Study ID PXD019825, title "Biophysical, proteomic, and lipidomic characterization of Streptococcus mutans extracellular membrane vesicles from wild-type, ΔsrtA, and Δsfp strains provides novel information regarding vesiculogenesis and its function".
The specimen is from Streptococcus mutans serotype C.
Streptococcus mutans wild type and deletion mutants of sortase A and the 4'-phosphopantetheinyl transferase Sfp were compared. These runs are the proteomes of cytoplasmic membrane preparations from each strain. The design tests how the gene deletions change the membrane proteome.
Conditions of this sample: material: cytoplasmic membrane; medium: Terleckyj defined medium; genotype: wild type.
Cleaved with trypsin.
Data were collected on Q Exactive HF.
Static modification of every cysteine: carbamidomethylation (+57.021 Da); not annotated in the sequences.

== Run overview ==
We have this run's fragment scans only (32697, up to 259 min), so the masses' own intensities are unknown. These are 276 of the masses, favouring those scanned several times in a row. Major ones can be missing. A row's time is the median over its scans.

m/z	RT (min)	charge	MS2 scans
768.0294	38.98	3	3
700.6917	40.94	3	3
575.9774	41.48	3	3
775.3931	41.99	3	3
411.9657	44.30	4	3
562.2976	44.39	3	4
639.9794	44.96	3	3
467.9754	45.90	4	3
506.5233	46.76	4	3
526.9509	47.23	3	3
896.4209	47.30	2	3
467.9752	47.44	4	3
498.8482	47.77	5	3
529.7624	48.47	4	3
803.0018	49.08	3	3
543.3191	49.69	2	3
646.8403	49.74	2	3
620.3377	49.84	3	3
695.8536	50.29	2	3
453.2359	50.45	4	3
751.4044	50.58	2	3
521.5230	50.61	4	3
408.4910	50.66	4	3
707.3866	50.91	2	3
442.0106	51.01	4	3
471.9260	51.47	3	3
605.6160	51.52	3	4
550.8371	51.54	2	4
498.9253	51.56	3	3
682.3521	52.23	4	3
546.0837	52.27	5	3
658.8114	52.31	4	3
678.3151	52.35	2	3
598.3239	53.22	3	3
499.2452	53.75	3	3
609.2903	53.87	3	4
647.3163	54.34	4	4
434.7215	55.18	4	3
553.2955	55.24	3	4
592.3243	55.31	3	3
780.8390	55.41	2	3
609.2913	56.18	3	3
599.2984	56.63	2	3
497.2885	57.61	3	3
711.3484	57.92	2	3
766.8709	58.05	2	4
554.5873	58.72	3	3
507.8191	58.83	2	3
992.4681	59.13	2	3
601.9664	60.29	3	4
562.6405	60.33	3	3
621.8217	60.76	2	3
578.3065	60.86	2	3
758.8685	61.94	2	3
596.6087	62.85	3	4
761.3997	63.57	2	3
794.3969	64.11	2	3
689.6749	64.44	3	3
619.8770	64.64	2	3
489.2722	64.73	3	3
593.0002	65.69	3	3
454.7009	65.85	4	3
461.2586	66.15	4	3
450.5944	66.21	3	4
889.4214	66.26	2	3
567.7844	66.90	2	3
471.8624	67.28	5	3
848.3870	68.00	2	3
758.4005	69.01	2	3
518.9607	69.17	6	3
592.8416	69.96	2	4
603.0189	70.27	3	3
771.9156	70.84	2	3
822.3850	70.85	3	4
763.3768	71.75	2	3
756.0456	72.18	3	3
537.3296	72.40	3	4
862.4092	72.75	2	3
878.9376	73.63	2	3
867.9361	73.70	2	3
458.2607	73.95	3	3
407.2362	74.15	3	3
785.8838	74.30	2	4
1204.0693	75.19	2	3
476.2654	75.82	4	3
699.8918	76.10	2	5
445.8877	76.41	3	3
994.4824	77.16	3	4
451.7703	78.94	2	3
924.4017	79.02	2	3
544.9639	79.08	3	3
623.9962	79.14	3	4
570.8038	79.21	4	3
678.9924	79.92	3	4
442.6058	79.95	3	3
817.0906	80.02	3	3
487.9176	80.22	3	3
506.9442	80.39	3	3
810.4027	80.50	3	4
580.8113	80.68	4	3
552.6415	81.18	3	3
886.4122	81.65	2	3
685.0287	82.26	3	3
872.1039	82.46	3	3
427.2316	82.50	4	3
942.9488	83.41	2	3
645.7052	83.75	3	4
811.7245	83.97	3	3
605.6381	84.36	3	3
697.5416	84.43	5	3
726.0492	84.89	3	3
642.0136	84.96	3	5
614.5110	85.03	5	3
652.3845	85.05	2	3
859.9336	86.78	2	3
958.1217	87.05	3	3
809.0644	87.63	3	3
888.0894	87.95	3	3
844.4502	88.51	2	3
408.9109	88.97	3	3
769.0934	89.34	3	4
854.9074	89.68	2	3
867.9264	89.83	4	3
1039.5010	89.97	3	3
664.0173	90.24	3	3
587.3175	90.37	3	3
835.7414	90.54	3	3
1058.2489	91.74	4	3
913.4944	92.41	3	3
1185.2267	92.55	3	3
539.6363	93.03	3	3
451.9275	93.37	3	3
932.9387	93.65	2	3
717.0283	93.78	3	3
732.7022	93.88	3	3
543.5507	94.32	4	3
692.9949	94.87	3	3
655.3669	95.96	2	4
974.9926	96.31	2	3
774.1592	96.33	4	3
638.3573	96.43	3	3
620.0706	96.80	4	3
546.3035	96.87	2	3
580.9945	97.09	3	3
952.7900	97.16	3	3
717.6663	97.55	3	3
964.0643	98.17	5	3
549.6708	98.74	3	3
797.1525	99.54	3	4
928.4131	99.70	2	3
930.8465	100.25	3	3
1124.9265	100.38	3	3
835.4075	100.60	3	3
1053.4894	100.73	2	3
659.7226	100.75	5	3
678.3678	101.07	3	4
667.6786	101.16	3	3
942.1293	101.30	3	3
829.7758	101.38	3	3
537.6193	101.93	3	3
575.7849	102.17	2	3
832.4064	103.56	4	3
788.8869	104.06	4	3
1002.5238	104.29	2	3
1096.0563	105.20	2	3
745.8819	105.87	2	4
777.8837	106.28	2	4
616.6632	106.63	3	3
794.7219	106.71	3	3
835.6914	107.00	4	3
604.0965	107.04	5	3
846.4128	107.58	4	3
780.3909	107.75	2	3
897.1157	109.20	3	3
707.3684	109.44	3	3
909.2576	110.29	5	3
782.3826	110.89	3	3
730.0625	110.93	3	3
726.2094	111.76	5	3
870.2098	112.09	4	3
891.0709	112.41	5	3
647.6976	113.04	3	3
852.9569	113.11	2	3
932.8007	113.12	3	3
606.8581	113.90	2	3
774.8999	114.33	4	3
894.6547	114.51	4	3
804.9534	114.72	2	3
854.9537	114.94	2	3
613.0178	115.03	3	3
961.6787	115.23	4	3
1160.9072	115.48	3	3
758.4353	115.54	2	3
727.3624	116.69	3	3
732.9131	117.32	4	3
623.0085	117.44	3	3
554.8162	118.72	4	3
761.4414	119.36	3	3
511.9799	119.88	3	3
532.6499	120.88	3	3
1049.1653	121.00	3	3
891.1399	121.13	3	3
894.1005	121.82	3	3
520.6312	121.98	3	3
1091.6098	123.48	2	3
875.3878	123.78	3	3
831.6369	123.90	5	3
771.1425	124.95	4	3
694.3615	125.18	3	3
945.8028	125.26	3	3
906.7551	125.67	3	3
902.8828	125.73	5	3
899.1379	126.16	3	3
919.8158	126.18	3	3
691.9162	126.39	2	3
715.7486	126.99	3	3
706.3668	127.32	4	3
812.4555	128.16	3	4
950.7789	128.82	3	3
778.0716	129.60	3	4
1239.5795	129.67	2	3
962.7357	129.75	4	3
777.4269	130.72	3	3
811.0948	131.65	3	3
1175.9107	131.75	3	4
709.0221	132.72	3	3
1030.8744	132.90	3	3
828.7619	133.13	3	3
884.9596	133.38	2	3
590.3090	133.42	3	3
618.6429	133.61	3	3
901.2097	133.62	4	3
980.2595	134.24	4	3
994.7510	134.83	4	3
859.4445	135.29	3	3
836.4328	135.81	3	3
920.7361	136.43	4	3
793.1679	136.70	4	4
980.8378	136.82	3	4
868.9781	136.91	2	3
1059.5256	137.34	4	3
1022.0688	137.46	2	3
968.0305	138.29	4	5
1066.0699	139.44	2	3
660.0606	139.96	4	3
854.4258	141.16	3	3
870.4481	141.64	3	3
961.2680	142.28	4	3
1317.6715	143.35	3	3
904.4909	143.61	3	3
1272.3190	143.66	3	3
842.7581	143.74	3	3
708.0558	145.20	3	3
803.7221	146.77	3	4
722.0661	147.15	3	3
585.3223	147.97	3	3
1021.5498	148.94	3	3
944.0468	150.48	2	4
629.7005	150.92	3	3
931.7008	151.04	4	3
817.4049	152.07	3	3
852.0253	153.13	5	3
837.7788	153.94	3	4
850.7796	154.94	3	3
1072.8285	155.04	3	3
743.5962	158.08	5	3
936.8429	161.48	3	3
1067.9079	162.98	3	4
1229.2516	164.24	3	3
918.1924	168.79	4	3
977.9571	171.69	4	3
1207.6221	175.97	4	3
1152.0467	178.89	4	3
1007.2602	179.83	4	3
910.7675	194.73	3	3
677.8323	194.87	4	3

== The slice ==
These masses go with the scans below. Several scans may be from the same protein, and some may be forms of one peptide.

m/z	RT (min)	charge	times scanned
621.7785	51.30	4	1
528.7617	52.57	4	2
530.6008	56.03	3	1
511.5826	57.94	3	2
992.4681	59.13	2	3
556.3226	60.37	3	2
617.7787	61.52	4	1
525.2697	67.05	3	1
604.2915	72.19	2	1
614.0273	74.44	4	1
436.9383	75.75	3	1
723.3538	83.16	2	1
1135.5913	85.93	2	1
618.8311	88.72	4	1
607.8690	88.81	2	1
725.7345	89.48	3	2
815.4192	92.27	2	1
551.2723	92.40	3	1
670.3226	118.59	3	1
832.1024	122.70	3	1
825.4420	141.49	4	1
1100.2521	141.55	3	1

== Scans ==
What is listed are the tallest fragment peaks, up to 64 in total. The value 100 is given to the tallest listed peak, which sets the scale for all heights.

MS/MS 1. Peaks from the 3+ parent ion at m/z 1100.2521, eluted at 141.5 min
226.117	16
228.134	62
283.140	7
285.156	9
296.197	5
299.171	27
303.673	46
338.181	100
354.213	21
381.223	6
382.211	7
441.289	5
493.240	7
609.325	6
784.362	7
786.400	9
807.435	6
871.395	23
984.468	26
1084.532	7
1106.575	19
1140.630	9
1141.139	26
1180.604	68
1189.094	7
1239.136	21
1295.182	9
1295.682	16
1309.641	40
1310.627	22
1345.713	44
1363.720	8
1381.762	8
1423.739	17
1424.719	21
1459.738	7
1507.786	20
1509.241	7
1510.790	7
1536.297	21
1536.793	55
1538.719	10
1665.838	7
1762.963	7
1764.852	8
Possible identities:
* NIGPAGVTIVIVREDLLNDEPVLSSMLDYR | 99%
Source protein: Phosphoserine aminotransferase (serC, Q8DSV3)
Explained peaks: y2 = 338.181, y6 = 784.362, y7 = 871.395, y8 = 984.468, y10 = 1180.604, y11 = 1309.641, y13 = 1538.719, y15 = 1764.852, y20^2 = 1189.094, y22^2 = 1295.182, y23^2 = 1345.713, y25^2 = 1423.739, y27^2 = 1507.786, y28^2 = 1536.297, b2 = 228.134, b3 = 285.156, b4 = 382.211, b7 = 609.325, b6-NH3 = 493.240, a4 = 354.213, internal GPA = 226.117, internal GPAG = 283.140, y22^2 M+1 = 1295.682, y28^2 M+1 = 1536.793

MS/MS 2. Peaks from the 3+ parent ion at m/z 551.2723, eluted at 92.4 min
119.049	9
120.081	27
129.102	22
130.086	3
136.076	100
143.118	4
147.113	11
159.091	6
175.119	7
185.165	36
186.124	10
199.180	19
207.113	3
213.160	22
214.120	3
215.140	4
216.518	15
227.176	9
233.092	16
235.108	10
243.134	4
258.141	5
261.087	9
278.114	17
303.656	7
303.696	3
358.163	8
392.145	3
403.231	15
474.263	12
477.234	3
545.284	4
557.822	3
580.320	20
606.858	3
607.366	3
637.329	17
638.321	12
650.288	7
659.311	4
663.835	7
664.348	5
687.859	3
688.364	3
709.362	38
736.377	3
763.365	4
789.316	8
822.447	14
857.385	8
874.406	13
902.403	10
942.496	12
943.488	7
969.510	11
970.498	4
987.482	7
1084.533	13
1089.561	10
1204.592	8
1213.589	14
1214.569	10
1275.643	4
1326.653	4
Possible identities: no reliable match

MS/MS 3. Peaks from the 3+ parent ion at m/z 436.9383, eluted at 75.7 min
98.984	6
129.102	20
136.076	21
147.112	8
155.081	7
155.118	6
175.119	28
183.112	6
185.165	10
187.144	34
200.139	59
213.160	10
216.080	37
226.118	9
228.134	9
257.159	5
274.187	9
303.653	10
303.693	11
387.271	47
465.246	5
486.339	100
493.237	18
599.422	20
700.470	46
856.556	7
Possible identities:
* NIGPAGVTIVIVR | 99%
Source protein: Phosphoserine aminotransferase (serC, Q8DSV3)
Explained peaks: y1 = 175.119, y2 = 274.187, y3 = 387.271, y4 = 486.339, y5 = 599.422, y6 = 700.470, y8 = 856.556, b2 = 228.134, b6-NH3 = 493.237, a2 = 200.139, a3 = 257.159, internal GP = 155.081, internal IV-CO = 185.165, internal IV = 213.160, internal GPA = 226.118

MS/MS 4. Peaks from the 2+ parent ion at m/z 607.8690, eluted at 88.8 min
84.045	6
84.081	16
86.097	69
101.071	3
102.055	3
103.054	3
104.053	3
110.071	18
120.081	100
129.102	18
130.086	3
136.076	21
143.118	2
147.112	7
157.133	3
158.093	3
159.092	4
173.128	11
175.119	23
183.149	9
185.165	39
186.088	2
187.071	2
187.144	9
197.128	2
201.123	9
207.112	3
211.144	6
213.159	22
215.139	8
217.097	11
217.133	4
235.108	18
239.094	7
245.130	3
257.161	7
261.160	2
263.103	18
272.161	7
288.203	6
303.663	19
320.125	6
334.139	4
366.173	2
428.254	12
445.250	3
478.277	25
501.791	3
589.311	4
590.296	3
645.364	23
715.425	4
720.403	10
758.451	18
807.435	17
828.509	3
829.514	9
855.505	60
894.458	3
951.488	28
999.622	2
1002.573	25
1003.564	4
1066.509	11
Possible identities:
* VIFPLSLNGVR | 99%
Source protein: Spermidine/putrescine ABC transporter, permease protein (potB, Q8DUF6)
Explained peaks: y1 = 175.119, y4 = 445.250, y6 = 645.364, y7 = 758.451, y8 = 855.505, y8^2 = 428.254, y9 = 1002.573, y9^2 = 501.791, b2 = 213.159, y1-NH3 = 158.093, y2-NH3 = 257.161, a2 = 185.165, internal LS-CO = 173.128, internal PL-CO = 183.149, internal LS = 201.123, internal PL = 211.144, internal FP-CO = 217.133, internal FP = 245.130, internal IF = 261.160, immonium L/I = 86.097, immonium F = 120.081

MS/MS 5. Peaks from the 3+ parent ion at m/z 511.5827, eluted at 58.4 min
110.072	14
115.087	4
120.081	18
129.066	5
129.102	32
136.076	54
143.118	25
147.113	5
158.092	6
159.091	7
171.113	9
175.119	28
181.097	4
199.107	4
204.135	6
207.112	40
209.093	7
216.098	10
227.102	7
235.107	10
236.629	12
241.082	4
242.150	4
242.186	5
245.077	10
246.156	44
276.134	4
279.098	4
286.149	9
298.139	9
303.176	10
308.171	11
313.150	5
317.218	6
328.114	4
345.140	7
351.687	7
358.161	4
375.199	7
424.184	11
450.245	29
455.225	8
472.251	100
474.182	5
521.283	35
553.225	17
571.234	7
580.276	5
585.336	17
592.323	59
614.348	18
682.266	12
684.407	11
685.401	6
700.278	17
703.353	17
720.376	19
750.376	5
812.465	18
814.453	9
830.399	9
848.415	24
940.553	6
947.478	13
Possible identities:
* EPSQEELQAAFQR | 99%
Source protein: Uncharacterized protein (SMU_1644c, Q8DSW4)
Explained peaks: y1 = 175.119, y2 = 303.176, y3 = 450.245, y4 = 521.283, y5 = 592.323, y6 = 720.376, b2 = 227.102, b5 = 571.234, b6 = 700.278, y1-NH3 = 158.092, y2-NH3 = 286.149, y6-NH3 = 703.353, b2-H2O = 209.093, b4-H2O = 424.184, b5-H2O = 553.225, b6-H2O = 682.266, a2 = 199.107, internal PSQ = 313.150, internal SQE = 345.140, internal SQEE = 474.182, immonium F = 120.081
Likely co-fragmented peptide: AYDELKQVLPEAR (3+), giving b2 = 235.107, y2 = 246.156, y3 = 375.199, y4 = 472.251, y5 = 585.336, y6 = 684.407, y7 = 812.465, b7 = 848.415, y8 = 940.553, b8 = 947.478

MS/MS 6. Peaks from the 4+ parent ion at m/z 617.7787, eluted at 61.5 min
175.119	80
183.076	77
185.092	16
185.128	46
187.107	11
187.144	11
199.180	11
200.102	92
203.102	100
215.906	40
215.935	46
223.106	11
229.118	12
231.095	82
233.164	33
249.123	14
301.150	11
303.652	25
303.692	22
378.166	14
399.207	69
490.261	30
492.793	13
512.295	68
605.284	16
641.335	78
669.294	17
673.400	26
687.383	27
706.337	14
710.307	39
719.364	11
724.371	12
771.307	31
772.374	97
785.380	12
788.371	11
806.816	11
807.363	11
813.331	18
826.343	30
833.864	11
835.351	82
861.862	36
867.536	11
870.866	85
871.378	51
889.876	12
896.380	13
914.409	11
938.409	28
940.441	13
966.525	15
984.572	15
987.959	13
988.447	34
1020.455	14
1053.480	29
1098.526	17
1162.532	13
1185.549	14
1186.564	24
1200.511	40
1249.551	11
Possible identities:
* AQTEFLDYNHSGM[Oxidation]SVMELSHR | 90%
* AQTEFLDYNHSGMSVM[Oxidation]ELSHR | 10%
Too few site-determining ions to place the modification firmly.
Source protein: Phosphoserine aminotransferase (serC, Q8DSV3)
Explained peaks for the first candidate: y1 = 175.119, y3 = 399.207, y4 = 512.295, y5 = 641.335, y6 = 772.374, y10 = 1162.532, y11 = 1249.551, y15^2 = 889.876, b2 = 200.102, b3 = 301.150, y10-CH4SO = 1098.526, b2-NH3 = 183.076, internal TEF = 378.166

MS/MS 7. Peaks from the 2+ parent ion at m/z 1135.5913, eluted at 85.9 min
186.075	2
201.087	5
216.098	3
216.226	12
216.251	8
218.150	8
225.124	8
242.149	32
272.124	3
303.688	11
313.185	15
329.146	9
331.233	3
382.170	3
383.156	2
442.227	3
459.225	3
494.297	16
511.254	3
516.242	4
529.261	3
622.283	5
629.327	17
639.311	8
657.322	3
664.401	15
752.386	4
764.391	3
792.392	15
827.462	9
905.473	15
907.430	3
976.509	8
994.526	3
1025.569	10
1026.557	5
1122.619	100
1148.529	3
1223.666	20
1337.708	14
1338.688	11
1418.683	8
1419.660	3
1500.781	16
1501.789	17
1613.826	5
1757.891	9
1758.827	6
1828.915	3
Possible identities:
* IQAEAGSLYNTPPTYGIYIAK | 99%
Source protein: Phosphoserine aminotransferase (serC, Q8DSV3)
Explained peaks: y2 = 218.150, y3 = 331.233, y4 = 494.297, y6 = 664.401, y7 = 827.462, y9 = 1025.569, y10 = 1122.619, y11 = 1223.666, y12 = 1337.708, y13 = 1500.781, y16 = 1757.891, y17 = 1828.915, b2 = 242.149, b3 = 313.185, b4 = 442.227, b7 = 657.322, b2-NH3 = 225.124, b7-H2O = 639.311, b8-H2O = 752.386, a7 = 629.327, internal AE = 201.087, internal NT = 216.098, internal AEA = 272.124, internal QAE = 329.146, internal PPTY = 459.225, internal PPTYG = 516.242, y13 M+1 = 1501.789

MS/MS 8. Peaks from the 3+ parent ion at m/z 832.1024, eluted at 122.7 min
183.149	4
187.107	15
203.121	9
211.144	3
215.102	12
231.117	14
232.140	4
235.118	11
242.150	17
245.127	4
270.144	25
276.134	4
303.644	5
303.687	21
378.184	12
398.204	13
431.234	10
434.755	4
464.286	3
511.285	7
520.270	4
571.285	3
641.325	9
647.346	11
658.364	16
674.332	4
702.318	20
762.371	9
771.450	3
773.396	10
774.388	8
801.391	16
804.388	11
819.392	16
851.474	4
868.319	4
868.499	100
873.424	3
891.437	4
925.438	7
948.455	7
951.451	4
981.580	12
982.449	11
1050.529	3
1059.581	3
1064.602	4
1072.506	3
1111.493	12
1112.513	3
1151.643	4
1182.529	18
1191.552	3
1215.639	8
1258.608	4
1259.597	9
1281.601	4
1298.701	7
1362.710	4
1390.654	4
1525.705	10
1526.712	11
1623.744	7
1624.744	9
Possible identities:
* VMFLQGGASLQFSM[Oxidation]LPLNLAQGR | 99%
Source protein: Phosphoserine aminotransferase (serC, Q8DSV3)
Explained peaks: y2 = 232.140, y4 = 431.234, y6 = 658.364, y7 = 771.450, y8 = 868.499, y8^2 = 434.755, y9 = 981.580, y11 = 1215.639, y12 = 1362.710, b2 = 231.117, b3 = 378.184, b9 = 891.437, y6-NH3 = 641.325, y8-NH3 = 851.474, y20-NH3^2 = 1050.529, b9-H2O = 873.424, a2 = 203.121

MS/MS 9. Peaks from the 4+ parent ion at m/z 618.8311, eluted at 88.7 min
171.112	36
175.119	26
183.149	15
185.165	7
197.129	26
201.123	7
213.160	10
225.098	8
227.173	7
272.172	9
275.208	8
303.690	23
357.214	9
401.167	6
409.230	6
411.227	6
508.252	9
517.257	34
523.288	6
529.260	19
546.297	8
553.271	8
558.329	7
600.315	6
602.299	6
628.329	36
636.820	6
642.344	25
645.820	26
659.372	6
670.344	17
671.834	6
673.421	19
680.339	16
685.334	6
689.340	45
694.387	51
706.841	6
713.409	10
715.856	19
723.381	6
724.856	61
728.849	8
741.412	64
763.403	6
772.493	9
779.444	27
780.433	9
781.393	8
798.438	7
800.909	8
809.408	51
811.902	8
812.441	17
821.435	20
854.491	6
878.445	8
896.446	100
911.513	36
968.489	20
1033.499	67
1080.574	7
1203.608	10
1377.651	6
Possible identities: no peptide assigned

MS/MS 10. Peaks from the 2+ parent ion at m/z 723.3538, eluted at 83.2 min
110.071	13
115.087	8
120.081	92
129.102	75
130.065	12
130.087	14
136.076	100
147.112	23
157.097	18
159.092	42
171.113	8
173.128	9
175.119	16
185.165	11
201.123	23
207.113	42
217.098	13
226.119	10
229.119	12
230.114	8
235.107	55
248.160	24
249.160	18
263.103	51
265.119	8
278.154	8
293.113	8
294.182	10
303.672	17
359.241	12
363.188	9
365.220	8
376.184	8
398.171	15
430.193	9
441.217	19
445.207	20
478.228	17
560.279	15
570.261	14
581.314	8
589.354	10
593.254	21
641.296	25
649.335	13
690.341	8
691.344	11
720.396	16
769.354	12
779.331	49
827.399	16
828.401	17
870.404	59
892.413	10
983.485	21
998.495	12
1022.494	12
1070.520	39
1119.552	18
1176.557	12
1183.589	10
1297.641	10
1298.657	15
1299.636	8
Possible identities:
* FDLSITQAEYMK | 99%
Source protein: Uncharacterized protein (SMU_1644c, Q8DSW4)
Explained peaks: y1 = 147.112, y2 = 278.154, y3 = 441.217, y4 = 570.261, y5 = 641.296, y6 = 769.354, y7 = 870.404, y8 = 983.485, y9 = 1070.520, y10 = 1183.589, b2 = 263.103, b3 = 376.184, y1-H2O = 129.102, y1-NH3 = 130.087, b4-H2O = 445.207, a2 = 235.107, internal LS-CO = 173.128, internal LS = 201.123, internal DL = 229.119, internal TQ = 230.114, internal EY-CO = 265.119, internal EY = 293.113, internal TQAE = 430.193, immonium F = 120.081, immonium Y = 136.076
Likely co-fragmented peptide: SFYILDEPTTGLHTDDIAR (3+), giving y1 = 175.119, y3 = 359.241, b3 = 398.171, y6 = 690.341, y7 = 827.399

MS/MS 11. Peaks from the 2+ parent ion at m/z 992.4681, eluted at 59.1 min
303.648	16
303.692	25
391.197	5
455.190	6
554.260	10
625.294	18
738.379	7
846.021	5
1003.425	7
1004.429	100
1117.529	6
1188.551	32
Possible identities:
* ENKQNNFEDETFLDIK | 60%
Source protein: Uncharacterized protein (SMU_1644c, Q8DSW4), if the peptide is right
Explained peaks: b8 = 1004.429

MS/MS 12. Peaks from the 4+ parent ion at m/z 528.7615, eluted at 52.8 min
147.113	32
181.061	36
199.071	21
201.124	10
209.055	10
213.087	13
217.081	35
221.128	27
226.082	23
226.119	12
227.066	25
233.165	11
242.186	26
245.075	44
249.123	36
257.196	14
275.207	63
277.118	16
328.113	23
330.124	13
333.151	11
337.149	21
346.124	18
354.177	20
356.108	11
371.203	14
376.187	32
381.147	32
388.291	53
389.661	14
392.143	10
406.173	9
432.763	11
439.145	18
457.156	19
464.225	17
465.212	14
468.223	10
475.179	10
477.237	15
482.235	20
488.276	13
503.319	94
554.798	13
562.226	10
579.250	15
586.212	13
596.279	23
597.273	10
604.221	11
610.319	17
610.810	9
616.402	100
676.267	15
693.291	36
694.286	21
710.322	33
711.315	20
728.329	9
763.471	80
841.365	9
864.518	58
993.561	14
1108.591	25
Possible identities:
* ENKQNNFEDETFLDIKK | 99%
Source protein: Uncharacterized protein (SMU_1644c, Q8DSW4)
Explained peaks: y1 = 147.113, y2 = 275.207, y3 = 388.291, y4 = 503.319, y5 = 616.402, y6 = 763.471, y7 = 864.518, y7^2 = 432.763, y8 = 993.561, y9 = 1108.591, y9^2 = 554.798, b6 = 728.329, y2-H2O = 257.196, y8-H2O^2 = 488.276, y10-H2O^2 = 610.319, y10-NH3^2 = 610.810, b2-H2O = 226.082, b2-NH3 = 227.066, b3-H2O = 354.177, b4-H2O = 482.235, b5-H2O = 596.279, b6-H2O = 710.322, internal ED-CO = 217.081, internal TF-CO = 221.128, internal IK = 242.186, internal ED = 245.075, internal TF = 249.123, internal FE = 277.118, internal DET-H2O = 328.113, internal DET = 346.124, internal NKQ = 371.203, internal FLD = 376.187, internal FED = 392.143, internal TFLD = 477.237

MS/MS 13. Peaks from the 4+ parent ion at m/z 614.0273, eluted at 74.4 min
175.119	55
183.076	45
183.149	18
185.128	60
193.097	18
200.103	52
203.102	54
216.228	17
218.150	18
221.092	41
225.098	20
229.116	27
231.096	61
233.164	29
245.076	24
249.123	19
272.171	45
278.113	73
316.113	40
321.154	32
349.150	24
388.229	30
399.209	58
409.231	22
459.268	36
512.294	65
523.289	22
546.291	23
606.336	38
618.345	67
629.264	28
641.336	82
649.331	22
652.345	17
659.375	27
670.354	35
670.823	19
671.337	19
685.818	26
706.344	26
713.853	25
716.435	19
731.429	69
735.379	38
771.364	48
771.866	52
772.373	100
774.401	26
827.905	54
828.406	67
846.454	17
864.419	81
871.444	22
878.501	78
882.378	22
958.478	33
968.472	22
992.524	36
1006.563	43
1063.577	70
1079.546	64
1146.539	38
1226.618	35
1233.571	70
Relative to scan 6, this peptide measures about 15.01 Da lighter. The peaks in common include that scan's b2, y1, y3, y4, y5 and y6. Moved by the same mass, divided by the ion's charge: that scan's y15^2 to 882.378.
Possible identities:
* AQTEFLDYN[Deamidated]HSGMSVMELSHR | 90%
Source protein: Phosphoserine aminotransferase (serC, Q8DSV3)
Explained peaks: y1 = 175.119, y3 = 399.209, y4 = 512.294, y5 = 641.336, y6 = 772.373, y7 = 871.444, y8 = 958.478, y10 = 1146.539, y11 = 1233.571, y12^2 = 685.818, y15^2 = 882.378, b2 = 200.103, b2-NH3 = 183.076

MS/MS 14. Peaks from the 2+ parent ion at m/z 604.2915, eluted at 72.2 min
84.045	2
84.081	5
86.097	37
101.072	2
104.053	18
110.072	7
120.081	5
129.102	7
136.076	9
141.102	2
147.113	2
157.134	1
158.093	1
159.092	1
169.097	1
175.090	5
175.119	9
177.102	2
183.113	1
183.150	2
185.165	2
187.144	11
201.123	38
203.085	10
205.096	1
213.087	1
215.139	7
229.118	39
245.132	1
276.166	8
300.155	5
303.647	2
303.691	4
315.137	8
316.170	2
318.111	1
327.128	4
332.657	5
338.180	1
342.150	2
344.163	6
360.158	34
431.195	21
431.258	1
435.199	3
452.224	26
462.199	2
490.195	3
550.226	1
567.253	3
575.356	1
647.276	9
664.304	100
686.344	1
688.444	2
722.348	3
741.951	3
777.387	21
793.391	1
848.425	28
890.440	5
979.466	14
Possible identities:
* DLMAIPDNYR | 99%
Source protein: Phosphoserine aminotransferase (serC, Q8DSV3)
Explained peaks: y1 = 175.119, y2 = 338.180, y3 = 452.224, y4 = 567.253, y5 = 664.304, y5^2 = 332.657, y6 = 777.387, y7 = 848.425, y8 = 979.466, b2 = 229.118, b3 = 360.158, b4 = 431.195, y1-NH3 = 158.093, y3-NH3 = 435.199, y4-NH3 = 550.226, y5-NH3 = 647.276, b3-H2O = 342.150, a2 = 201.123, internal MA-CO = 175.090, internal MA = 203.085, internal PD = 213.087, internal LM = 245.132, internal LMA = 316.170, internal PDN = 327.128, internal PDNY = 490.195, immonium L/I = 86.097, immonium M = 104.053, immonium Y = 136.076

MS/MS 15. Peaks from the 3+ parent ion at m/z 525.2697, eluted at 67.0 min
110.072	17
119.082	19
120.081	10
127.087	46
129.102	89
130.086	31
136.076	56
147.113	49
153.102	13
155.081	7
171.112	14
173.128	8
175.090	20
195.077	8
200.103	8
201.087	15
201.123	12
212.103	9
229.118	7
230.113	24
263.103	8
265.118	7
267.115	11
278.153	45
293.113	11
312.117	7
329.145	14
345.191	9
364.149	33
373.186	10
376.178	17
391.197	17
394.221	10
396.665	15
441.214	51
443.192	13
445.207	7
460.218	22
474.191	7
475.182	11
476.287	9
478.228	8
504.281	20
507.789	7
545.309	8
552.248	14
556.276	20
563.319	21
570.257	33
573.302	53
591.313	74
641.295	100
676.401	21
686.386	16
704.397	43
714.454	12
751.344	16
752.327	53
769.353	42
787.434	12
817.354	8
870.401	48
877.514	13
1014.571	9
Relative to scan 10, the neutral mass is about 128.09 Da heavier. Shared peaks include that scan's y1, y2, y3, y4, y5, y6 and y7. Moved by the same mass: scan 10's b2 to 391.197 (b3 here), b3 to 504.281 (b4 here).
Possible identities:
* KFDLSITQAEYMK | 99%
Source protein: Uncharacterized protein (SMU_1644c, Q8DSW4)
Explained peaks: y1 = 147.113, y2 = 278.153, y3 = 441.214, y4 = 570.257, y5 = 641.295, y6 = 769.353, y7 = 870.401, b3 = 391.197, b4 = 504.281, b5 = 591.313, b6 = 704.397, y1-H2O = 129.102, y1-NH3 = 130.086, y4-H2O = 552.248, y6-H2O = 751.344, y6-NH3 = 752.327, y6-H2O^2 = 376.178, b3-H2O = 373.186, b5-H2O = 573.302, b6-H2O = 686.386, b7-H2O = 787.434, b7-H2O^2 = 394.221, a4 = 476.287, a5 = 563.319, a6 = 676.401, internal LS-CO = 173.128, internal QA = 200.103, internal AE = 201.087, internal LS = 201.123, internal TQ-H2O = 212.103, internal DL = 229.118, internal TQ = 230.113, internal FD = 263.103, internal EY-CO = 265.118, internal EY = 293.113, internal QAE = 329.145, internal AEY = 364.149, immonium F = 120.081, immonium Y = 136.076

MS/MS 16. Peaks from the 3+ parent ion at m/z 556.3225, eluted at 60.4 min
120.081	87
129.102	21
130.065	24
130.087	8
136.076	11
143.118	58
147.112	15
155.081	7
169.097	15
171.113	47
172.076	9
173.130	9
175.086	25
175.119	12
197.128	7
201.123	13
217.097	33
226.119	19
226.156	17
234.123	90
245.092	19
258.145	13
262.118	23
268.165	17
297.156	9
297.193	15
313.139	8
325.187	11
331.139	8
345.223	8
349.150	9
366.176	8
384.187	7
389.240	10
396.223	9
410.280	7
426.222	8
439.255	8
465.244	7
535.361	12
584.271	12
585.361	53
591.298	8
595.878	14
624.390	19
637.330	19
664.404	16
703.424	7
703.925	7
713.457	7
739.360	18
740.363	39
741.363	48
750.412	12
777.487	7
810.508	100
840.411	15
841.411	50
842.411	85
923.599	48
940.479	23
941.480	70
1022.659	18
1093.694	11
Possible identities:
* NFSAGPAVLPKPVLEK | 99%
Source protein: Phosphoserine aminotransferase (serC, Q8DSV3)
Explained peaks: y1 = 147.112, y3 = 389.240, y5 = 585.361, y6 = 713.457, y7 = 810.508, y8 = 923.599, y9 = 1022.659, y10 = 1093.694, y11^2 = 595.878, y12^2 = 624.390, y14^2 = 703.424, b2 = 262.118, b3 = 349.150, y1-H2O = 129.102, y1-NH3 = 130.087, y2-H2O = 258.145, b2-NH3 = 245.092, b3-H2O = 331.139, a2 = 234.123, internal AGP = 226.119, internal PAV = 268.165, internal AGPA = 297.156, internal GPAV = 325.187, internal PVLE = 439.255, internal PKPVL = 535.361, internal PKPVLE = 664.404, immonium F = 120.081, y14^2 M+1 = 703.925

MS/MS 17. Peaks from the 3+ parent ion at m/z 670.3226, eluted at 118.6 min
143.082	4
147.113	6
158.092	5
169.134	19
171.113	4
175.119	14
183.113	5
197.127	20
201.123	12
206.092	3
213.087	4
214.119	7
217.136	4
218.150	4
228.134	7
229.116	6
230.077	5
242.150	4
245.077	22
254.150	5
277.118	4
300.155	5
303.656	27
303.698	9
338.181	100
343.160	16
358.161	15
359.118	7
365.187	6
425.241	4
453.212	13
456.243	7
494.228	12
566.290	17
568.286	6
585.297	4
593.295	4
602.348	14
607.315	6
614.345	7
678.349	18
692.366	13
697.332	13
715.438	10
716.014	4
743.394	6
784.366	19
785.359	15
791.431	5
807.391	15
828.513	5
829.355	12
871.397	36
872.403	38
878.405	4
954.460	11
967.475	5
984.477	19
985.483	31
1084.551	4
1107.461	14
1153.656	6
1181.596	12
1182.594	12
Against scan 1, this peptide measures about 1289.79 Da lighter. Recurring here: scan 1's y2, y6, y7 and y8.
Possible identities:
* EDLLNDEPVLSSMLDYR | 99%
Source protein: Phosphoserine aminotransferase (serC, Q8DSV3)
Explained peaks: y1 = 175.119, y2 = 338.181, y3 = 453.212, y4 = 566.290, y5 = 697.332, y6 = 784.366, y7 = 871.397, y8 = 984.477, b2 = 245.077, b3 = 358.161, b7 = 829.355, y1-NH3 = 158.092, internal LND = 343.160, internal NDE = 359.118, internal DLLN = 456.243, y7 M+1 = 872.403

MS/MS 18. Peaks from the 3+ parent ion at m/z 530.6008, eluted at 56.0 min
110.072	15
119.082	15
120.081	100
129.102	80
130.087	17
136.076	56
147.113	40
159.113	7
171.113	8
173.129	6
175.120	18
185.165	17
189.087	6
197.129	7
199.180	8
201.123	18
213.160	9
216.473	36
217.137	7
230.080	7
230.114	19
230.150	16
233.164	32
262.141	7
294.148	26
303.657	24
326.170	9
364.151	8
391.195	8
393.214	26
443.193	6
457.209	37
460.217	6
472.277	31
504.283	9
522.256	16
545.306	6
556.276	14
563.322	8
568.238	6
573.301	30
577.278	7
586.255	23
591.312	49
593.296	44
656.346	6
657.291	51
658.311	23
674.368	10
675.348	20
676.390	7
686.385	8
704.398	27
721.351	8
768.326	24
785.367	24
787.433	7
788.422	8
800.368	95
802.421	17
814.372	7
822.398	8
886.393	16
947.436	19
Compared with scan 15, this peptide measures about 15.99 Da heavier. Shared peaks include scan 15's b3, b4, b5, b6 and y1. Shifted by that mass: that scan's y2 to 294.148, y3 to 457.209, y4 to 586.255, y5 to 657.291, y7 to 886.393.
Possible identities:
* KFDLSITQAEYM[Oxidation]K | 99%
Source protein: Uncharacterized protein (SMU_1644c, Q8DSW4)
Explained peaks: y1 = 147.113, y2 = 294.148, y3 = 457.209, y4 = 586.255, y5 = 657.291, y7 = 886.393, b3 = 391.195, b4 = 504.283, b5 = 591.312, b6 = 704.398, y1-H2O = 129.102, y1-NH3 = 130.087, y2-CH4SO = 230.150, y3-CH4SO = 393.214, y4-CH4SO = 522.256, y4-H2O = 568.238, y5-CH4SO = 593.296, y6-CH4SO = 721.351, y6-NH3 = 768.326, y7-CH4SO = 822.398, b5-H2O = 573.301, b6-H2O = 686.385, b7-H2O = 787.433, b7-NH3 = 788.422, a5 = 563.322, internal LS-CO = 173.129, internal LS = 201.123, internal TQ = 230.114, internal AEY = 364.151, immonium F = 120.081, immonium Y = 136.076

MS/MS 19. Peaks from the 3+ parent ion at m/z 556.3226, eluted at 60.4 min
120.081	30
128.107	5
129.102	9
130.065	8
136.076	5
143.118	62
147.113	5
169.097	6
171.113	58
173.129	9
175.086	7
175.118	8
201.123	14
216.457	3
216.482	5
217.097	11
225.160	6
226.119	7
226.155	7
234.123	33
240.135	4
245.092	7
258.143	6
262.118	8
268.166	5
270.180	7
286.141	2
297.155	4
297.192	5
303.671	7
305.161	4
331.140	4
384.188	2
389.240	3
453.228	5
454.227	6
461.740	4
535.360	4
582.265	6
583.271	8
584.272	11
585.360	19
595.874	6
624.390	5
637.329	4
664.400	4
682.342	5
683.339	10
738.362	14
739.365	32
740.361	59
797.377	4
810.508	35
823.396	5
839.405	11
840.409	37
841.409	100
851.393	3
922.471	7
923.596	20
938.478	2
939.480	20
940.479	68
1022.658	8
The same precursor as scan 16 and at about the same time. The peaks in common include that scan's y1, y3, y5, y7, y8, y9, y11^2 and y12^2.
Possible identities:
* NFSAGPAVLPKPVLEK | 99%
Source protein: Phosphoserine aminotransferase (serC, Q8DSV3)
Explained peaks: y1 = 147.113, y3 = 389.240, y5 = 585.360, y7 = 810.508, y8 = 923.596, y9 = 1022.658, y11^2 = 595.874, y12^2 = 624.390, b2 = 262.118, y1-H2O = 129.102, y2-H2O = 258.143, b2-NH3 = 245.092, b3-H2O = 331.140, a2 = 234.123, internal AGP = 226.119, internal PAV = 268.166, internal AGPA = 297.155, internal PKPVL = 535.360, internal PKPVLE = 664.400, immonium F = 120.081

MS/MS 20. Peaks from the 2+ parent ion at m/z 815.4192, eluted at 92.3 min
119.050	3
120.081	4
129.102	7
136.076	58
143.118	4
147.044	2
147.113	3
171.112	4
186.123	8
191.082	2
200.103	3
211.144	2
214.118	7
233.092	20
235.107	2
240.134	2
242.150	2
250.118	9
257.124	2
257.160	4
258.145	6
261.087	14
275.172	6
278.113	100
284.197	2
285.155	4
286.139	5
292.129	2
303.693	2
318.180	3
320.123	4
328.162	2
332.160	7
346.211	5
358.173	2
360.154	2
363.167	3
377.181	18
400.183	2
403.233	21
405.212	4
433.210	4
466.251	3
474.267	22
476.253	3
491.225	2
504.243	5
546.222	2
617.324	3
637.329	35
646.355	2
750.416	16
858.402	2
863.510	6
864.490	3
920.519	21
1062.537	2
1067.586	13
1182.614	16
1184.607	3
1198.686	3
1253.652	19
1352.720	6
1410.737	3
Possible identities:
* YNVADFGLIYAGAQK | 99%
Source protein: Phosphoserine aminotransferase (serC, Q8DSV3)
Explained peaks: y1 = 147.113, y2 = 275.172, y3 = 346.211, y4 = 403.233, y5 = 474.267, y6 = 637.329, y7 = 750.416, y9 = 920.519, y10 = 1067.586, y11 = 1182.614, y12 = 1253.652, y13 = 1352.720, b2 = 278.113, b3 = 377.181, y1-H2O = 129.102, y2-H2O = 257.160, y2-NH3 = 258.145, b2-NH3 = 261.087, b3-NH3 = 360.154, b5-NH3 = 546.222, a2 = 250.118, internal VA-CO = 143.118, internal VA = 171.112, internal NV-CO = 186.123, internal AQ = 200.103, internal NV = 214.118, internal YA = 235.107, internal GAQ = 257.124, internal GLI = 284.197, internal NVA = 285.155, internal VAD = 286.139, internal YAG = 292.129, internal FGL = 318.180, internal DFG = 320.123, internal AGAQ = 328.162, internal YAGA = 363.167, internal NVAD = 400.183, internal IYAG = 405.212, internal VADF = 433.210, immonium F = 120.081, immonium Y = 136.076

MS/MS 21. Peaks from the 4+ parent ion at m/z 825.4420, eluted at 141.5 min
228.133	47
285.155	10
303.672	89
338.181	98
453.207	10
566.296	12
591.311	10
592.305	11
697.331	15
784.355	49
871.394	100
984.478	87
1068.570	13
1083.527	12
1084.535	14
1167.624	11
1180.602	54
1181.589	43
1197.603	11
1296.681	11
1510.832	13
The same neutral mass as scan 1, at another charge and at about the same time. Recurring here: scan 1's b2, b3, y2, y6, y7, y8 and y10.
Possible identities:
* NIGPAGVTIVIVREDLLNDEPVLSSMLDYR | 90%
Source protein: Phosphoserine aminotransferase (serC, Q8DSV3)
Explained peaks: y2 = 338.181, y3 = 453.207, y4 = 566.296, y5 = 697.331, y6 = 784.355, y7 = 871.394, y8 = 984.478, y10 = 1180.602, b2 = 228.133, b3 = 285.155, b7-NH3 = 592.305

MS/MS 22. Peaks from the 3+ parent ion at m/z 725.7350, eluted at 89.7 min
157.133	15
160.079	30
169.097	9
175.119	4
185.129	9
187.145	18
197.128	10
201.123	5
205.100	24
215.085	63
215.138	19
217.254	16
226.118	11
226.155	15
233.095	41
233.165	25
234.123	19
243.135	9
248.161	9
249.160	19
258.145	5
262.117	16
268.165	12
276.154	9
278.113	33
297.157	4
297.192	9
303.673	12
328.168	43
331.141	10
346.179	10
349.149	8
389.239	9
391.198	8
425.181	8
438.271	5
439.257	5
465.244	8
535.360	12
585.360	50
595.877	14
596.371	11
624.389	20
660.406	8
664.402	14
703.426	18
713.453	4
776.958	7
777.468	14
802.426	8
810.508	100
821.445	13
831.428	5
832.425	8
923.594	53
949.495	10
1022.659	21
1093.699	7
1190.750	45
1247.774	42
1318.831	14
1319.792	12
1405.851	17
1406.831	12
Compared with scan 19, the neutral mass is about 508.24 Da heavier. Recurring here: scan 19's y3, y5, y7, y8, y9, y11^2 and y12^2.
Possible identities:
* MTIYNFSAGPAVLPKPVLEK | 99%
Source protein: Phosphoserine aminotransferase (serC, Q8DSV3)
Explained peaks: y2 = 276.154, y3 = 389.239, y5 = 585.360, y6 = 713.453, y7 = 810.508, y8 = 923.594, y9 = 1022.659, y10 = 1093.699, y11 = 1190.750, y11^2 = 595.877, y12 = 1247.774, y12^2 = 624.389, y14 = 1405.851, y14^2 = 703.426, y15^2 = 776.958, b2 = 233.095, b3 = 346.179, y2-H2O = 258.145, b2-H2O = 215.085, b3-H2O = 328.168, a2 = 205.100, internal PA = 169.097, internal TI-CO = 187.145, internal PV = 197.128, internal TI = 215.138, internal AGP = 226.118, internal PK = 226.155, internal NF-CO = 234.123, internal LE = 243.135, internal NF = 262.117, internal PAV = 268.165, internal YN = 278.113, internal AGPA = 297.157, internal NFS-H2O = 331.141, internal NFS = 349.149, internal IYN = 391.198, internal YNF = 425.181, internal PVLE = 439.257, internal PKPVL = 535.360, internal PKPVLE = 664.402

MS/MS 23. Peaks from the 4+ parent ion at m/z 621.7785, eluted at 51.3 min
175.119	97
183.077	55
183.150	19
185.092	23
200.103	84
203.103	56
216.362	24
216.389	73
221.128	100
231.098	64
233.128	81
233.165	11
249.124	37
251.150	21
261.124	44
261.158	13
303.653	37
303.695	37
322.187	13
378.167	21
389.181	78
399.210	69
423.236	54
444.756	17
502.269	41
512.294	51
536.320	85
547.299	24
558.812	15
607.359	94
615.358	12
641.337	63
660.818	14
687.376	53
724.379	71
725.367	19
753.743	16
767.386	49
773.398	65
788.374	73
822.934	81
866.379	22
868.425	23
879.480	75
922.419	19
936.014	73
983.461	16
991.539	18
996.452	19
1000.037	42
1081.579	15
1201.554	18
Against scan 6, the neutral mass is about 16.00 Da heavier. Shared peaks include scan 6's b2, y1, y3, y4 and y5. Shifted by that mass: that scan's y6 to 788.374.
Possible identities:
* AQTEFLDYNHSGM[Oxidation]SVM[Oxidation]ELSHR | 90%
Source protein: Phosphoserine aminotransferase (serC, Q8DSV3)
Explained peaks: y1 = 175.119, y3 = 399.210, y4 = 512.294, y5 = 641.337, y6 = 788.374, b2 = 200.103, y6-CH4SO = 724.379, b2-NH3 = 183.077, internal TEF = 378.167

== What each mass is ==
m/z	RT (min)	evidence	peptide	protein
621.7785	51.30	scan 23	AQTEFLDYNHSGM[Oxidation]SVM[Oxidation]ELSHR	serC
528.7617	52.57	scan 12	ENKQNNFEDETFLDIKK	Uncharacterized protein (Q8DSW4)
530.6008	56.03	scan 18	KFDLSITQAEYM[Oxidation]K	Uncharacterized protein (Q8DSW4)
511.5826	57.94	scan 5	EPSQEELQAAFQR	Uncharacterized protein (Q8DSW4)
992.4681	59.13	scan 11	ENKQNNFEDETFLDIK (uncertain)	Uncharacterized protein (Q8DSW4), if the peptide is right
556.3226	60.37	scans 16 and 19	NFSAGPAVLPKPVLEK	serC
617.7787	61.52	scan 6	AQTEFLDYNHSGM[Oxidation]SVMELSHR (site uncertain)	serC
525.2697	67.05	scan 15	KFDLSITQAEYMK	Uncharacterized protein (Q8DSW4)
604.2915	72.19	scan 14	DLMAIPDNYR	serC
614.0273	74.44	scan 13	AQTEFLDYN[Deamidated]HSGMSVMELSHR	serC
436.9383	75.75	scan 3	NIGPAGVTIVIVR	serC
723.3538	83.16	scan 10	FDLSITQAEYMK	Uncharacterized protein (Q8DSW4)
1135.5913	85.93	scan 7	IQAEAGSLYNTPPTYGIYIAK	serC
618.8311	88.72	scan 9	not assigned	-
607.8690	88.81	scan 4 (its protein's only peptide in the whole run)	VIFPLSLNGVR	potB (rests on one peptide)
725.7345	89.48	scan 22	MTIYNFSAGPAVLPKPVLEK	serC
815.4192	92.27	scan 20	YNVADFGLIYAGAQK	serC
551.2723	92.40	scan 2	not assigned	-
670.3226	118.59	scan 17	EDLLNDEPVLSSMLDYR	serC
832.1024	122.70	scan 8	VMFLQGGASLQFSM[Oxidation]LPLNLAQGR	serC
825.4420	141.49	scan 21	NIGPAGVTIVIVREDLLNDEPVLSSMLDYR	serC
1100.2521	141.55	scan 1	NIGPAGVTIVIVREDLLNDEPVLSSMLDYR	serC

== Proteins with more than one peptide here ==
- Scans 1, 3, 6, 7, 8, 13, 14, 16, 17, 19, 20, 21, 22 and 23: 10 peptides of Phosphoserine aminotransferase (serC, Q8DSV3). These scans cover residues 1-41, 58-90 and 185-250 of its 363 residues.
- Scans 5, 10, 12, 15 and 18: 4 peptides of Uncharacterized protein (SMU_1644c, Q8DSW4). These scans cover residues 17-29, 102-118 and 156-168 of its 267 residues. Scan 11 may belong here too.